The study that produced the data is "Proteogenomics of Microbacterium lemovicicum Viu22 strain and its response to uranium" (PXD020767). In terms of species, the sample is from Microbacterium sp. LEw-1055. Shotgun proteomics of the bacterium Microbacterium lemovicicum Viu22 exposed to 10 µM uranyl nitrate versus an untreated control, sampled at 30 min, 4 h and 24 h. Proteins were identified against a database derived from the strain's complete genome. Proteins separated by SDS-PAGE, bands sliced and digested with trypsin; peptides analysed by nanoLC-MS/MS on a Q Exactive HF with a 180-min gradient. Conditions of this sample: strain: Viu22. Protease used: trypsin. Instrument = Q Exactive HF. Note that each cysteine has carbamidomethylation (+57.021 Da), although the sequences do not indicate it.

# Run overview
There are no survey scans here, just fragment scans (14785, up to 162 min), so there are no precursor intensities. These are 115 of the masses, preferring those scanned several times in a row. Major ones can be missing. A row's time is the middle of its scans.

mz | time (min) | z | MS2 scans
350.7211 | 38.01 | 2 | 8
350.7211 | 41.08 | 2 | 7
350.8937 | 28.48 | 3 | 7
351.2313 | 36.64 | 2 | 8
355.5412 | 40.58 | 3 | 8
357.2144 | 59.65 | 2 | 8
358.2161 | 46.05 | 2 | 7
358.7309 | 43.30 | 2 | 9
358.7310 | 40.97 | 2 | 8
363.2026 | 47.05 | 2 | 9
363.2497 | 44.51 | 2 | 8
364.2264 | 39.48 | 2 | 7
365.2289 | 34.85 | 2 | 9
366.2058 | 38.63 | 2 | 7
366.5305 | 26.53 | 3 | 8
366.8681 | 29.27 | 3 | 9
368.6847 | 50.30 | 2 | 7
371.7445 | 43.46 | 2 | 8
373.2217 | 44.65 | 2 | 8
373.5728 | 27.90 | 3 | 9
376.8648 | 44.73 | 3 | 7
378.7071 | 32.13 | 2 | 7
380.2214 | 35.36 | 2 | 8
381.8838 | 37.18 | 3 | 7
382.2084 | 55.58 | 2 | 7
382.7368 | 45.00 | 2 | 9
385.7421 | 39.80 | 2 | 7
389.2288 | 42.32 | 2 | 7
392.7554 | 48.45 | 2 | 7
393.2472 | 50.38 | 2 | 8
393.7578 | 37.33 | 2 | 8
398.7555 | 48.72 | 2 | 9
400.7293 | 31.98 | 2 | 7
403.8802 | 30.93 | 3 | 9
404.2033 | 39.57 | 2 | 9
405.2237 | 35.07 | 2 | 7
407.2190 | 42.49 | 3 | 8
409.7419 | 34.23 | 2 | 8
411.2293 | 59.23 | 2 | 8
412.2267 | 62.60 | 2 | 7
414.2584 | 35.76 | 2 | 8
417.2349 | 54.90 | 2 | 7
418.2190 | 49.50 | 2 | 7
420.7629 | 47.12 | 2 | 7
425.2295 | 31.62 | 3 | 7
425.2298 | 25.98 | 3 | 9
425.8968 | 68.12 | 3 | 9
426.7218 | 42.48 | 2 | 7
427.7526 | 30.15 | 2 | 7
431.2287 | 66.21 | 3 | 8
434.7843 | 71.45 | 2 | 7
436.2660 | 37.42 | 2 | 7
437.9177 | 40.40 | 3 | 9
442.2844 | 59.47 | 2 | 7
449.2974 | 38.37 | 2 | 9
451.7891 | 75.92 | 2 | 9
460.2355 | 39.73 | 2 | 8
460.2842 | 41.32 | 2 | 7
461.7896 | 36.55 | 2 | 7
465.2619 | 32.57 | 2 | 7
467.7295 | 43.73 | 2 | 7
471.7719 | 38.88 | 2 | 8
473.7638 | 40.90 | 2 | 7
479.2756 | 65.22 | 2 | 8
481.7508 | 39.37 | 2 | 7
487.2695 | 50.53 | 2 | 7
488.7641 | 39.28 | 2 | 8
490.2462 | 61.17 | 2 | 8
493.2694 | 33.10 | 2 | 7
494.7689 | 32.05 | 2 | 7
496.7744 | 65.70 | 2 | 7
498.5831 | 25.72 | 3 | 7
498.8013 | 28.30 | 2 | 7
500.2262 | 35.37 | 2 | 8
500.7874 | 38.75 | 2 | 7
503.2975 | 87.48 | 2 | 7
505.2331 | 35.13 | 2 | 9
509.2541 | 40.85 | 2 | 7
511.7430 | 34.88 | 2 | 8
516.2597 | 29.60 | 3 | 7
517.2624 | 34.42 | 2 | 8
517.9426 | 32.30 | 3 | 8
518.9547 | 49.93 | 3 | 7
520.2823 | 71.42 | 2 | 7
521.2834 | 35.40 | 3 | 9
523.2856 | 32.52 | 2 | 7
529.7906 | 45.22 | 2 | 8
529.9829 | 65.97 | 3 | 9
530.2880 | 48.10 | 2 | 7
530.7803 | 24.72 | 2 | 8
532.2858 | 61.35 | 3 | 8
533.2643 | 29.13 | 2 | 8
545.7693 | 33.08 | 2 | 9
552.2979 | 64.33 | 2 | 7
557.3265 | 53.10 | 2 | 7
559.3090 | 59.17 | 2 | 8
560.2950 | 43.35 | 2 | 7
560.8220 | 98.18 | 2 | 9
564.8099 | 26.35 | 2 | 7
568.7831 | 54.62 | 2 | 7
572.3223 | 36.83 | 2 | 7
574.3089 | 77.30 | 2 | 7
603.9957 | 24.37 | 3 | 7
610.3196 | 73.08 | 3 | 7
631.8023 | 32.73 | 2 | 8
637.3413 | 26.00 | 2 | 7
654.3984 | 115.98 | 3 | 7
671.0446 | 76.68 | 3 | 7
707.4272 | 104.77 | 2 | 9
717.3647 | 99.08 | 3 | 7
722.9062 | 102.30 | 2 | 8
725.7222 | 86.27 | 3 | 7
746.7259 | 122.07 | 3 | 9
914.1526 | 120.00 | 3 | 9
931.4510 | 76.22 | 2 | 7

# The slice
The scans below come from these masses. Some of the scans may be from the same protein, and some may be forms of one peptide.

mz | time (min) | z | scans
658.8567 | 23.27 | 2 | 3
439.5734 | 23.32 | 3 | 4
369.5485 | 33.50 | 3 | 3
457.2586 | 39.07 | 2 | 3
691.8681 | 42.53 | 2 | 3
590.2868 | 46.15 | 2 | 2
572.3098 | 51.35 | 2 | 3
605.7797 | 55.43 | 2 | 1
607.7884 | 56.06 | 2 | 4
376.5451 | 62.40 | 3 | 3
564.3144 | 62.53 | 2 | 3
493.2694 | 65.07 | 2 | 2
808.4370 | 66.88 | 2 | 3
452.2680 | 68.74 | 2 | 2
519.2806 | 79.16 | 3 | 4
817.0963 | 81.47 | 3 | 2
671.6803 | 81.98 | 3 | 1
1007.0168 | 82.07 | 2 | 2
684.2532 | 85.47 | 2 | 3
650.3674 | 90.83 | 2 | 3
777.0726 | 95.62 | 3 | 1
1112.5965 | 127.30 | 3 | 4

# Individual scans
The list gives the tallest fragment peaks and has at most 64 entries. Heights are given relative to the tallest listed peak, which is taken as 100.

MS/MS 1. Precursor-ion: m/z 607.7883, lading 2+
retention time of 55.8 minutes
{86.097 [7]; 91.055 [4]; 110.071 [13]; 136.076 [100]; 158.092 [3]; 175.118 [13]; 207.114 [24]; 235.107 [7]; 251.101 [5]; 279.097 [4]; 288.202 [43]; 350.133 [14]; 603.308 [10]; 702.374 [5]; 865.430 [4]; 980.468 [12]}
Call: YADYVAEDIR
Estimated confidence: secure, 99%
Annotated peaks: 86.097 = immonium L/I, 136.076 = immonium Y, 158.092 = y1-NH3+, 175.118 = y1+, 207.114 = a2+, 235.107 = b2+, 251.101 = internal DY-CO, 279.097 = internal DY, 288.202 = y2+, 350.133 = b3+, 603.308 = y5+, 702.374 = y6+, 865.430 = y7+, 980.468 = y8+

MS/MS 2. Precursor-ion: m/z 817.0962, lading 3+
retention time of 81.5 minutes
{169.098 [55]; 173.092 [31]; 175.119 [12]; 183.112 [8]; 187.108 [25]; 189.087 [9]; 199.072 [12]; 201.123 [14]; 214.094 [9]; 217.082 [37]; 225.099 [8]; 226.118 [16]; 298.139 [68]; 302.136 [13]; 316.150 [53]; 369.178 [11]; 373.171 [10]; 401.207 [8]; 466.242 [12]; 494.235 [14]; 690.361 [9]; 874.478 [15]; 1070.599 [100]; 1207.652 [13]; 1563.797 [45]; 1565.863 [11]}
Call: VSEVATAEVPATSHPVPLENVFR
Estimated confidence: probable, 90%
Annotated peaks: 169.098 = b2-H2O+, 173.092 = internal AT, 175.119 = y1+, 187.108 = b2+, 189.087 = internal TS, 199.072 = internal SE-H2O, 217.082 = internal SE, 225.099 = internal SH, 298.139 = b3-H2O+, 302.136 = internal TAE, 316.150 = b3+, 373.171 = internal ATAE, 494.235 = internal PATSH, 874.478 = y7+, 1070.599 = y9+, 1207.652 = y10+

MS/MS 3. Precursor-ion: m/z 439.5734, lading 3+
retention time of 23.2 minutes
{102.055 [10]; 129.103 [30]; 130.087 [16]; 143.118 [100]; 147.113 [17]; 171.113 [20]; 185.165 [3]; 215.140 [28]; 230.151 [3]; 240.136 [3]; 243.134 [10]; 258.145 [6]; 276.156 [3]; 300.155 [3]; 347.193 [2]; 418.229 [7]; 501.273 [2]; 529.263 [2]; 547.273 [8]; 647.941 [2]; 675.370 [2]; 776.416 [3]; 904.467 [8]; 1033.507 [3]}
Call: AVLEGATKEAAEK
Estimated confidence: secure, 99%
Annotated peaks: 102.055 = immonium E, 129.103 = y1-H2O+, 130.087 = y1-NH3+, 143.118 = a2+, 147.113 = y1+, 171.113 = b2+, 215.140 = internal LE-CO, 230.151 = internal TK, 243.134 = internal LE, 258.145 = y2-H2O+, 276.156 = y2+, 300.155 = internal LEG, 347.193 = y3+, 418.229 = y4+, 529.263 = y5-H2O+, 547.273 = y5+, 675.370 = y6+, 776.416 = y7+, 904.467 = y9+, 1033.507 = y10+

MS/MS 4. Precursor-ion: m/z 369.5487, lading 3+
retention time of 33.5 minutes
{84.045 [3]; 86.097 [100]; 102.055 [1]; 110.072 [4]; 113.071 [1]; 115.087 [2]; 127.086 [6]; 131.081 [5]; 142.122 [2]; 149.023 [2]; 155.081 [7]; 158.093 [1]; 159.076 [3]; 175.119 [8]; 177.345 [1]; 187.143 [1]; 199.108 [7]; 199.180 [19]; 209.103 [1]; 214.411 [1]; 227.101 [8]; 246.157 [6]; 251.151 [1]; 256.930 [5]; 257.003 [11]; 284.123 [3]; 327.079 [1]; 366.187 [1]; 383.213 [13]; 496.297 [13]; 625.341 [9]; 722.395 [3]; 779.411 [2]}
Call: IITGPEIHAR
Estimated confidence: secure, 99%
Annotated peaks: 84.045 = immonium E-H2O, 86.097 = immonium L/I, 102.055 = immonium E, 110.072 = immonium H, 127.086 = internal GP-CO, 131.081 = internal TG-CO, 155.081 = internal GP, 158.093 = y1-NH3+, 159.076 = internal TG, 175.119 = y1+, 199.108 = internal PE-CO, 199.180 = a2+, 209.103 = internal HA, 227.101 = internal PE, 246.157 = y2+, 251.151 = internal IH, 284.123 = internal GPE, 366.187 = y3-NH3+, 383.213 = y3+, 496.297 = y4+, 625.341 = y5+, 722.395 = y6+, 779.411 = y7+

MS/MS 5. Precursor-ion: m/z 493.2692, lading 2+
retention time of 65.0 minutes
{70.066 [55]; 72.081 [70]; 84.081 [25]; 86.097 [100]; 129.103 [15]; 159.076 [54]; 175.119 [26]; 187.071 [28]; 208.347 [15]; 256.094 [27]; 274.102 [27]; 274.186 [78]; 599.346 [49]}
Call: DASLPIDVR
Estimated confidence: secure, 99%
Annotated peaks: 70.066 = immonium P, 72.081 = immonium V, 86.097 = immonium L/I, 159.076 = a2+, 175.119 = y1+, 187.071 = b2+, 256.094 = b3-H2O+, 274.102 = b3+, 274.186 = y2+, 599.346 = y5+

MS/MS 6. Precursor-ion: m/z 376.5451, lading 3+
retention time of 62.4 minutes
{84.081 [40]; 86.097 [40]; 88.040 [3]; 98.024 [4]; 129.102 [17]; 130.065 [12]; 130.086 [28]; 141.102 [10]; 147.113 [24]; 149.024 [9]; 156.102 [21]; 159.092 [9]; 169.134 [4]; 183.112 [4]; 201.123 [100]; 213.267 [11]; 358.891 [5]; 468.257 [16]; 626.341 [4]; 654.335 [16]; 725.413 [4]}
Call: SLAYHAGLPAK
Estimated confidence: uncertain, 60%
Annotated peaks: 84.081 = immonium K-NH3, 86.097 = immonium L/I, 129.102 = y1-H2O+, 130.086 = y1-NH3+, 147.113 = y1+, 183.112 = b2-H2O+, 201.123 = b2+

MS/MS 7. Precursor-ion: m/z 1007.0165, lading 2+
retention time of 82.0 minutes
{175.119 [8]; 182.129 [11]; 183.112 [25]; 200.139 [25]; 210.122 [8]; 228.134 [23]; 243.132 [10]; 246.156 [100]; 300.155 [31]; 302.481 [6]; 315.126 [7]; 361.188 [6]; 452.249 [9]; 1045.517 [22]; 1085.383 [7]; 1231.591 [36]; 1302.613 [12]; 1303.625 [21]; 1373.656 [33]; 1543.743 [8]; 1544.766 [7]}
Call: QVLEGIAAGEGSAQEVIDAR
Estimated confidence: probable, 90%
Annotated peaks: 175.119 = y1+, 200.139 = a2+, 210.122 = b2-H2O+, 228.134 = b2+, 243.132 = internal LE, 246.156 = y2+, 300.155 = internal LEG, 361.188 = y3+, 452.249 = b4-H2O+, 1045.517 = y10+, 1231.591 = y12+, 1302.613 = y13+, 1373.656 = y14+, 1543.743 = y16+

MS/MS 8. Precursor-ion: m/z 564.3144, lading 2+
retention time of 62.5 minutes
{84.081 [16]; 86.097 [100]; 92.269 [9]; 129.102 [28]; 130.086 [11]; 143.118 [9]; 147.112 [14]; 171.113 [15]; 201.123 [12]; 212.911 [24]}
Call: SLAYHAGLPAK
Estimated confidence: uncertain, 60%
Annotated peaks: 84.081 = immonium K-NH3, 86.097 = immonium L/I, 129.102 = y1-H2O+, 130.086 = y1-NH3+, 143.118 = internal GL-CO, 147.112 = y1+, 171.113 = internal GL, 201.123 = b2+

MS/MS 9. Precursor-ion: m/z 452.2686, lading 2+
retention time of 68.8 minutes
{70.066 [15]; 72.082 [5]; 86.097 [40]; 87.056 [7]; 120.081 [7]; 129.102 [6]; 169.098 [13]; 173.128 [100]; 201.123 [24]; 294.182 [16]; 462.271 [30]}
Call: SLAGIPAFK
Estimated confidence: probable, 90%
Annotated peaks: 70.066 = immonium P, 86.097 = immonium L/I, 120.081 = immonium F, 129.102 = y1-H2O+, 169.098 = internal PA, 173.128 = a2+, 201.123 = b2+, 294.182 = y2+, 462.271 = y4+

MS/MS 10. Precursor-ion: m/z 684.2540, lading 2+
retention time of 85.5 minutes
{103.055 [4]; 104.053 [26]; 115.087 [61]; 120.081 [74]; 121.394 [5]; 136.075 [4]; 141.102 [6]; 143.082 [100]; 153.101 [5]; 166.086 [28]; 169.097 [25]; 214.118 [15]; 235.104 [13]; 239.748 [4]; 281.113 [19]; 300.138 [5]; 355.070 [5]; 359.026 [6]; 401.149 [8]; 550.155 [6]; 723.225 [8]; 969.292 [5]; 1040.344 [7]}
Call: unassigned

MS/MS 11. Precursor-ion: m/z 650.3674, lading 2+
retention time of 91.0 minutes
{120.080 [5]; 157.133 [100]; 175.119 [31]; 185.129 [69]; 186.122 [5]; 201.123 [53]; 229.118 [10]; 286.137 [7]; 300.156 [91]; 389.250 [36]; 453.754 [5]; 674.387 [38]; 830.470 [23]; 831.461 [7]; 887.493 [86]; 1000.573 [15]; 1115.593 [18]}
Call: ALDIGGVGLDTLR
Estimated confidence: secure, 99%
Annotated peaks: 157.133 = a2+, 175.119 = y1+, 185.129 = b2+, 201.123 = internal LD-CO, 229.118 = internal LD, 286.137 = internal DIG, 300.156 = b3+, 389.250 = y3+, 674.387 = y6+, 830.470 = y8+, 887.493 = y9+, 1000.573 = y10+, 1115.593 = y11+

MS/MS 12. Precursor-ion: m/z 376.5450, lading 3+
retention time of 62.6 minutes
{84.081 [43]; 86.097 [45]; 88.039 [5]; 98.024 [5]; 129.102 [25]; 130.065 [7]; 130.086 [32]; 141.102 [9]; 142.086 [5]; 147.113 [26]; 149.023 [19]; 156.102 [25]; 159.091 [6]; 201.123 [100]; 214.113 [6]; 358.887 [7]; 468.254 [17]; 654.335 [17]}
Call: SLAYHAGLPAK
Estimated confidence: uncertain, 60%
Annotated peaks: 84.081 = immonium K-NH3, 86.097 = immonium L/I, 129.102 = y1-H2O+, 130.086 = y1-NH3+, 147.113 = y1+, 201.123 = b2+

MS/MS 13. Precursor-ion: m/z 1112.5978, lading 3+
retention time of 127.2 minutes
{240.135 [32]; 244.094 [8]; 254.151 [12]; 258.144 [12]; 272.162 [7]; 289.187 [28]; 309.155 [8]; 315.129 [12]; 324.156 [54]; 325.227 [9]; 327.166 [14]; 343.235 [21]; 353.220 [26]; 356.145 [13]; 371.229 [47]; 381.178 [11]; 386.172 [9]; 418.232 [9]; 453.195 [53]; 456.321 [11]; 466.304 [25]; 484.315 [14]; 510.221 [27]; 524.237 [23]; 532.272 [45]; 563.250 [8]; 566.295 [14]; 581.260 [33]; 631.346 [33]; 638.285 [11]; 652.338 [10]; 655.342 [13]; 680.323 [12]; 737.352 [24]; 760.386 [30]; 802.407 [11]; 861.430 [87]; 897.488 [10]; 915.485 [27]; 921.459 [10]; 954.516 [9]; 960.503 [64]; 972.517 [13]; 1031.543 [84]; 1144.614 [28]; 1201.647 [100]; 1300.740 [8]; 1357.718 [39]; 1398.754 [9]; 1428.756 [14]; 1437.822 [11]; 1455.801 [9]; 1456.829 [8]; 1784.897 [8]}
Call: IGTVLPQTGSLAFLGPPEEAGVGLAVTEVNEAAK
Estimated confidence: secure, 99%
Annotated peaks: 240.135 = internal GTV-H2O, 244.094 = internal NE, 254.151 = b3-H2O+, 258.144 = internal GTV, 272.162 = b3+, 289.187 = y3+, 309.155 = internal PQT-H2O, 315.129 = internal NEA, 324.156 = internal PPE, 327.166 = internal PQT, 343.235 = a4+, 353.220 = b4-H2O+, 356.145 = internal PEE, 371.229 = b4+, 381.178 = internal GPPE, 418.232 = y4+, 453.195 = internal PPEE, 456.321 = a5+, 466.304 = b5-H2O+, 484.315 = b5+, 524.237 = internal PPEEA, 532.272 = y5+, 581.260 = internal PPEEAG, 631.346 = y6+, 760.386 = y7+, 861.430 = y8+, 954.516 = b10+, 960.503 = y9+, 1031.543 = y10+, 1144.614 = y11+, 1201.647 = y12+, 1357.718 = y14+, 1428.756 = y15+, 1437.822 = b15-H2O+, 1455.801 = b15+

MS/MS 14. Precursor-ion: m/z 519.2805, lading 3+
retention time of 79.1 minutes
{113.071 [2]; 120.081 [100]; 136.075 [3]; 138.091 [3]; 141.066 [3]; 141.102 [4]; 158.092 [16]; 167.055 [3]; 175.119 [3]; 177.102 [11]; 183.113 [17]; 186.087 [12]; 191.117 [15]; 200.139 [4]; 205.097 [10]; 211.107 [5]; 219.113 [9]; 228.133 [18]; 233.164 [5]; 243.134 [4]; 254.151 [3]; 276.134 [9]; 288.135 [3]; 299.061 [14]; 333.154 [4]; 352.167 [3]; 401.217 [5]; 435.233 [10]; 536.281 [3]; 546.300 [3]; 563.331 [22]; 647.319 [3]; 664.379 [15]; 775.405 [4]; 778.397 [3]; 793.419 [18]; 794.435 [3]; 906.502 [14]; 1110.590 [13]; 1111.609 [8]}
Call: INAFGFIETPYRK
Estimated confidence: secure, 99%
Annotated peaks: 120.081 = immonium F, 136.075 = immonium Y, 158.092 = internal NA-CO, 177.102 = internal FG-CO, 186.087 = internal NA, 191.117 = internal AF-CO, 200.139 = a2+, 205.097 = internal FG, 211.107 = b2-NH3+, 219.113 = internal AF, 228.133 = b2+, 243.134 = internal IE, 276.134 = internal AFG, 333.154 = internal NAF, 352.167 = internal FGF, 546.300 = y4-NH3+, 563.331 = y4+, 664.379 = y5+, 775.405 = y6-H2O+, 793.419 = y6+, 906.502 = y7+, 1110.590 = y9+

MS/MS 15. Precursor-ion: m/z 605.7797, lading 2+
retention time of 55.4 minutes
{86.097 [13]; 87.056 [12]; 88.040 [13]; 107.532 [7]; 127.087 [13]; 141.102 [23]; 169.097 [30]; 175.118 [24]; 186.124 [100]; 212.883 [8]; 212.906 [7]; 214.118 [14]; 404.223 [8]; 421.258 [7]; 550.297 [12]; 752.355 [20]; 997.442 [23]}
Call: NVNMSDEFVR
Estimated confidence: secure, 99%
Annotated peaks: 87.056 = a1+, 88.040 = immonium D, 175.118 = y1+, 186.124 = a2+, 214.118 = b2+, 421.258 = y3+, 550.297 = y4+, 752.355 = y6+, 997.442 = y8+

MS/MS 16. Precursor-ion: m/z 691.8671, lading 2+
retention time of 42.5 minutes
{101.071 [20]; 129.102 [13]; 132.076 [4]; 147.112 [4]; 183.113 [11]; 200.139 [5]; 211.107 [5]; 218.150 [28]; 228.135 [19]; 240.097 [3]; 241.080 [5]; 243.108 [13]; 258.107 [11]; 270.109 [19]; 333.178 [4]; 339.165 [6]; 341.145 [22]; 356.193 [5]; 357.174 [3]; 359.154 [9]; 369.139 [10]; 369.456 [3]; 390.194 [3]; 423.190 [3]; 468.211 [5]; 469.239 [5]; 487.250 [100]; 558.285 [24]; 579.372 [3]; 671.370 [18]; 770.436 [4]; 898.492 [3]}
Call: LNQEQVLAPGDAK
Estimated confidence: secure, 99%
Annotated peaks: 101.071 = immonium Q, 129.102 = y1-H2O+, 147.112 = y1+, 200.139 = a2+, 211.107 = b2-NH3+, 218.150 = y2+, 228.135 = b2+, 240.097 = internal QE-H2O, 243.108 = internal NQ, 258.107 = internal QE, 270.109 = internal PGD, 333.178 = y3+, 339.165 = b3-NH3+, 341.145 = internal APGD, 356.193 = b3+, 357.174 = internal EQV, 390.194 = y4+, 468.211 = b4-NH3+, 469.239 = y5-H2O+, 487.250 = y5+, 558.285 = y6+, 671.370 = y7+, 770.436 = y8+, 898.492 = y9+

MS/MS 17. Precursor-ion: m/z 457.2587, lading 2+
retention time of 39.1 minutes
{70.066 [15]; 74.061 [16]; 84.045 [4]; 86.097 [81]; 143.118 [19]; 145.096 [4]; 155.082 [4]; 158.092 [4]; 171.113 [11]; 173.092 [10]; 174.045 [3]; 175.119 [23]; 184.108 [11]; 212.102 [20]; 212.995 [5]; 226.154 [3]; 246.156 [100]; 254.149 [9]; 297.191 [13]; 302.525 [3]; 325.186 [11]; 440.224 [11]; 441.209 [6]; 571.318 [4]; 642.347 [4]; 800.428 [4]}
Call: LGTALPDAR
Estimated confidence: secure, 99%
Annotated peaks: 70.066 = immonium P, 74.061 = immonium T, 86.097 = immonium L/I, 143.118 = a2+, 145.096 = internal TA-CO, 155.082 = internal TA-H2O, 158.092 = y1-NH3+, 171.113 = b2+, 173.092 = internal TA, 175.119 = y1+, 246.156 = y2+, 254.149 = b3-H2O+, 325.186 = b4-H2O+, 440.224 = y4-H2O+, 441.209 = y4-NH3+, 571.318 = y5+, 642.347 = y6+, 800.428 = y8+

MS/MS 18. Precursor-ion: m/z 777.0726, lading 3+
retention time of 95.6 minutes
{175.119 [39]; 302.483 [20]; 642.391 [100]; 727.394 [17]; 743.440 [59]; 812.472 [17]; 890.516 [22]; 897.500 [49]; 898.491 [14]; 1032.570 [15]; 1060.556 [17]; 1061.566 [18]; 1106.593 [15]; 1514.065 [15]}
Call: TARPMIGLGYYDTFTPSVIAR
Estimated confidence: probable, 90%
Annotated peaks: 175.119 = y1+, 642.391 = y6+, 727.394 = b7+, 743.440 = y7+, 890.516 = y8+, 897.500 = b9+, 1032.570 = a10+, 1060.556 = b10+, 1061.566 = b10+ isotope, 1106.593 = y10+

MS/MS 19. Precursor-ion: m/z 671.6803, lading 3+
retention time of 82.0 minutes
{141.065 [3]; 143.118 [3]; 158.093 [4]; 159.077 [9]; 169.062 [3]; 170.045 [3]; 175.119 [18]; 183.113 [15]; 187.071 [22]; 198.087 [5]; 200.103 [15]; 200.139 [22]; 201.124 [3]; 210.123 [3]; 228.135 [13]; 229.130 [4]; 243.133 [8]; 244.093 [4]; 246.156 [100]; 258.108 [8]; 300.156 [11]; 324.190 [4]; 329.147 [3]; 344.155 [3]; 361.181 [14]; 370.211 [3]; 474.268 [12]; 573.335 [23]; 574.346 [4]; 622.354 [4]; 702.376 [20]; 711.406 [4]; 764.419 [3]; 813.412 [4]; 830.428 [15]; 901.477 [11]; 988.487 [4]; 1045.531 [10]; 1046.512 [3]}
Same neutral mass as scan 7, in a different charge state and at about the same time. Shared peaks include that scan's b2+, y1+, y2+, y3+ and y10+.
Call: QVLEGIAAGEGSAQEVIDAR
Estimated confidence: secure, 99%
Annotated peaks: 141.065 = internal SA-H2O, 158.093 = y1-NH3+, 159.077 = internal SA, 169.062 = internal EG-H2O, 175.119 = y1+, 187.071 = internal EG, 200.103 = internal AQ, 200.139 = a2+, 210.123 = b2-H2O+, 228.135 = b2+, 229.130 = y2-NH3+, 243.133 = internal LE, 244.093 = internal GEG, 246.156 = y2+, 258.108 = internal QE, 300.156 = internal LEG, 324.190 = b3-NH3+, 329.147 = internal AQE, 344.155 = y3-NH3+, 361.181 = y3+, 474.268 = y4+, 573.335 = y5+, 622.354 = b6-H2O+, 702.376 = y6+, 711.406 = b7+, 764.419 = b8-H2O+, 813.412 = y7-NH3+, 830.428 = y7+, 901.477 = y8+, 1045.531 = y10+

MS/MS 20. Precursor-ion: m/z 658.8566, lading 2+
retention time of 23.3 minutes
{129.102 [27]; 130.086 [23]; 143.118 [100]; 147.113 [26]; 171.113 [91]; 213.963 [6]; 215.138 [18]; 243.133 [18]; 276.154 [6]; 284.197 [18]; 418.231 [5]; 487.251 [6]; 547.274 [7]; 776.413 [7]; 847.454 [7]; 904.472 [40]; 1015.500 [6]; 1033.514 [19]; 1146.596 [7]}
Same neutral mass as scan 3, in a different charge state and at about the same time. Shared peaks include scan 3's b2+, y1+, y2+, y4+, y5+, y7+, y9+ and y10+.
Call: AVLEGATKEAAEK
Estimated confidence: secure, 99%
Annotated peaks: 129.102 = y1-H2O+, 130.086 = y1-NH3+, 143.118 = a2+, 147.113 = y1+, 171.113 = b2+, 215.138 = internal LE-CO, 243.133 = internal LE, 276.154 = y2+, 284.197 = b3+, 418.231 = y4+, 547.274 = y5+, 776.413 = y7+, 847.454 = y8+, 904.472 = y9+, 1015.500 = y10-H2O+, 1033.514 = y10+, 1146.596 = y11+

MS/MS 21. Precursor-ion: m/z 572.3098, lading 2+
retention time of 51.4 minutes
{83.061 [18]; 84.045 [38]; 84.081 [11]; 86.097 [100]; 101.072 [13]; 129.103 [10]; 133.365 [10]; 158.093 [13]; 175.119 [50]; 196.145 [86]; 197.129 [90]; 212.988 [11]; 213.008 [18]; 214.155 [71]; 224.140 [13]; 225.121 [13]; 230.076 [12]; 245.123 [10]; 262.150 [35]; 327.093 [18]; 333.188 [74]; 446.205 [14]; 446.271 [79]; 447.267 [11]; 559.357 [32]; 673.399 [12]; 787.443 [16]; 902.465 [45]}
Call: QLDNNLLASR
Estimated confidence: secure, 99%
Annotated peaks: 84.045 = immonium Q-NH3, 86.097 = immonium L/I, 101.072 = a1+, 158.093 = y1-NH3+, 175.119 = y1+, 214.155 = a2+, 224.140 = b2-H2O+, 225.121 = b2-NH3+, 230.076 = internal DN, 245.123 = y2-NH3+, 262.150 = y2+, 333.188 = y3+, 446.271 = y4+, 559.357 = y5+, 673.399 = y6+, 787.443 = y7+, 902.465 = y8+

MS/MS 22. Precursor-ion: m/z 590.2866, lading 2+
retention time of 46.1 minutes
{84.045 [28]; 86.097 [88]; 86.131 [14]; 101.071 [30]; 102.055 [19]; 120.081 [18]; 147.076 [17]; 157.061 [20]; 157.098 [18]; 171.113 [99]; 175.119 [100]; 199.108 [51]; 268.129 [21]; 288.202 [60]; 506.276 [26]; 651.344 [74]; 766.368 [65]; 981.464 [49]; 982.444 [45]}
Call: TPSQDFSEIR
Estimated confidence: secure, 99%
Annotated peaks: 84.045 = immonium E-H2O, 86.097 = immonium L/I, 101.071 = immonium Q, 102.055 = immonium E, 120.081 = immonium F, 171.113 = a2+, 175.119 = y1+, 199.108 = b2+, 268.129 = b3-H2O+, 288.202 = y2+, 651.344 = y5+, 766.368 = y6+, 981.464 = y8+

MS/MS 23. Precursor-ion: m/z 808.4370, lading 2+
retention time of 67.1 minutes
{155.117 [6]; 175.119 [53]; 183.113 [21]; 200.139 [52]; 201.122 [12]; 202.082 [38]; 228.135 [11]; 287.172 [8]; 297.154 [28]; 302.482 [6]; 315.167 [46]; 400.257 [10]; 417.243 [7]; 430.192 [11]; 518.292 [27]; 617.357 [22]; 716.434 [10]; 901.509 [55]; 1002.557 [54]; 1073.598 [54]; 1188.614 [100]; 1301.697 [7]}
Call: ISNIDATGQVVTLER
Estimated confidence: secure, 99%
Annotated peaks: 175.119 = y1+, 183.113 = b2-H2O+, 200.139 = internal NI-CO, 201.122 = b2+, 202.082 = internal SN, 228.135 = internal NI, 287.172 = a3+, 297.154 = b3-H2O+, 315.167 = b3+, 417.243 = y3+, 430.192 = internal SNID, 518.292 = y4+, 617.357 = y5+, 716.434 = y6+, 901.509 = y8+, 1002.557 = y9+, 1073.598 = y10+, 1188.614 = y11+, 1301.697 = y12+

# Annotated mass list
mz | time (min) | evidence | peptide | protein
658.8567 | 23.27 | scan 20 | AVLEGATKEAAEK | -
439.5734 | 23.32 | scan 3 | AVLEGATKEAAEK | -
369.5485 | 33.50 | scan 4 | IITGPEIHAR | -
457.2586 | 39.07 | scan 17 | LGTALPDAR | -
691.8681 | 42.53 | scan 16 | LNQEQVLAPGDAK | -
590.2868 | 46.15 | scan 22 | TPSQDFSEIR | -
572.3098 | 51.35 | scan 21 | QLDNNLLASR | -
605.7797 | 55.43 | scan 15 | NVNMSDEFVR | a variant or close relative of DUF885 domain-containing protein (A0A2T7WIQ5)
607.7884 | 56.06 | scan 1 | YADYVAEDIR | -
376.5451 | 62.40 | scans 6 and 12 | SLAYHAGLPAK (uncertain) | -
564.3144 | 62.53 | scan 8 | SLAYHAGLPAK (uncertain) | -
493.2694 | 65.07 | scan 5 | DASLPIDVR | -
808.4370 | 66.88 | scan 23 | ISNIDATGQVVTLER | -
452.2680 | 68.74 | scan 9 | SLAGIPAFK | -
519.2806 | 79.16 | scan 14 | INAFGFIETPYRK | -
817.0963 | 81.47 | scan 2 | VSEVATAEVPATSHPVPLENVFR | -
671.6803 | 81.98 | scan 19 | QVLEGIAAGEGSAQEVIDAR | -
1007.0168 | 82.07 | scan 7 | QVLEGIAAGEGSAQEVIDAR | -
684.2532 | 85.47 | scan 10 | unlabelled | -
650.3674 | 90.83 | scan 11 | ALDIGGVGLDTLR | DUF885 domain-containing protein (A0A2T7WIQ5)
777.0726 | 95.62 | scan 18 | TARPMIGLGYYDTFTPSVIAR | -
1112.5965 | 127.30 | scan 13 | IGTVLPQTGSLAFLGPPEEAGVGLAVTEVNEAAK | -

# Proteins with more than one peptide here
- Scans 11 and 15: 2 peptides of DUF885 domain-containing protein (DC432_09140, A0A2T7WIQ5, Microbacterium testaceum) or of its close relatives.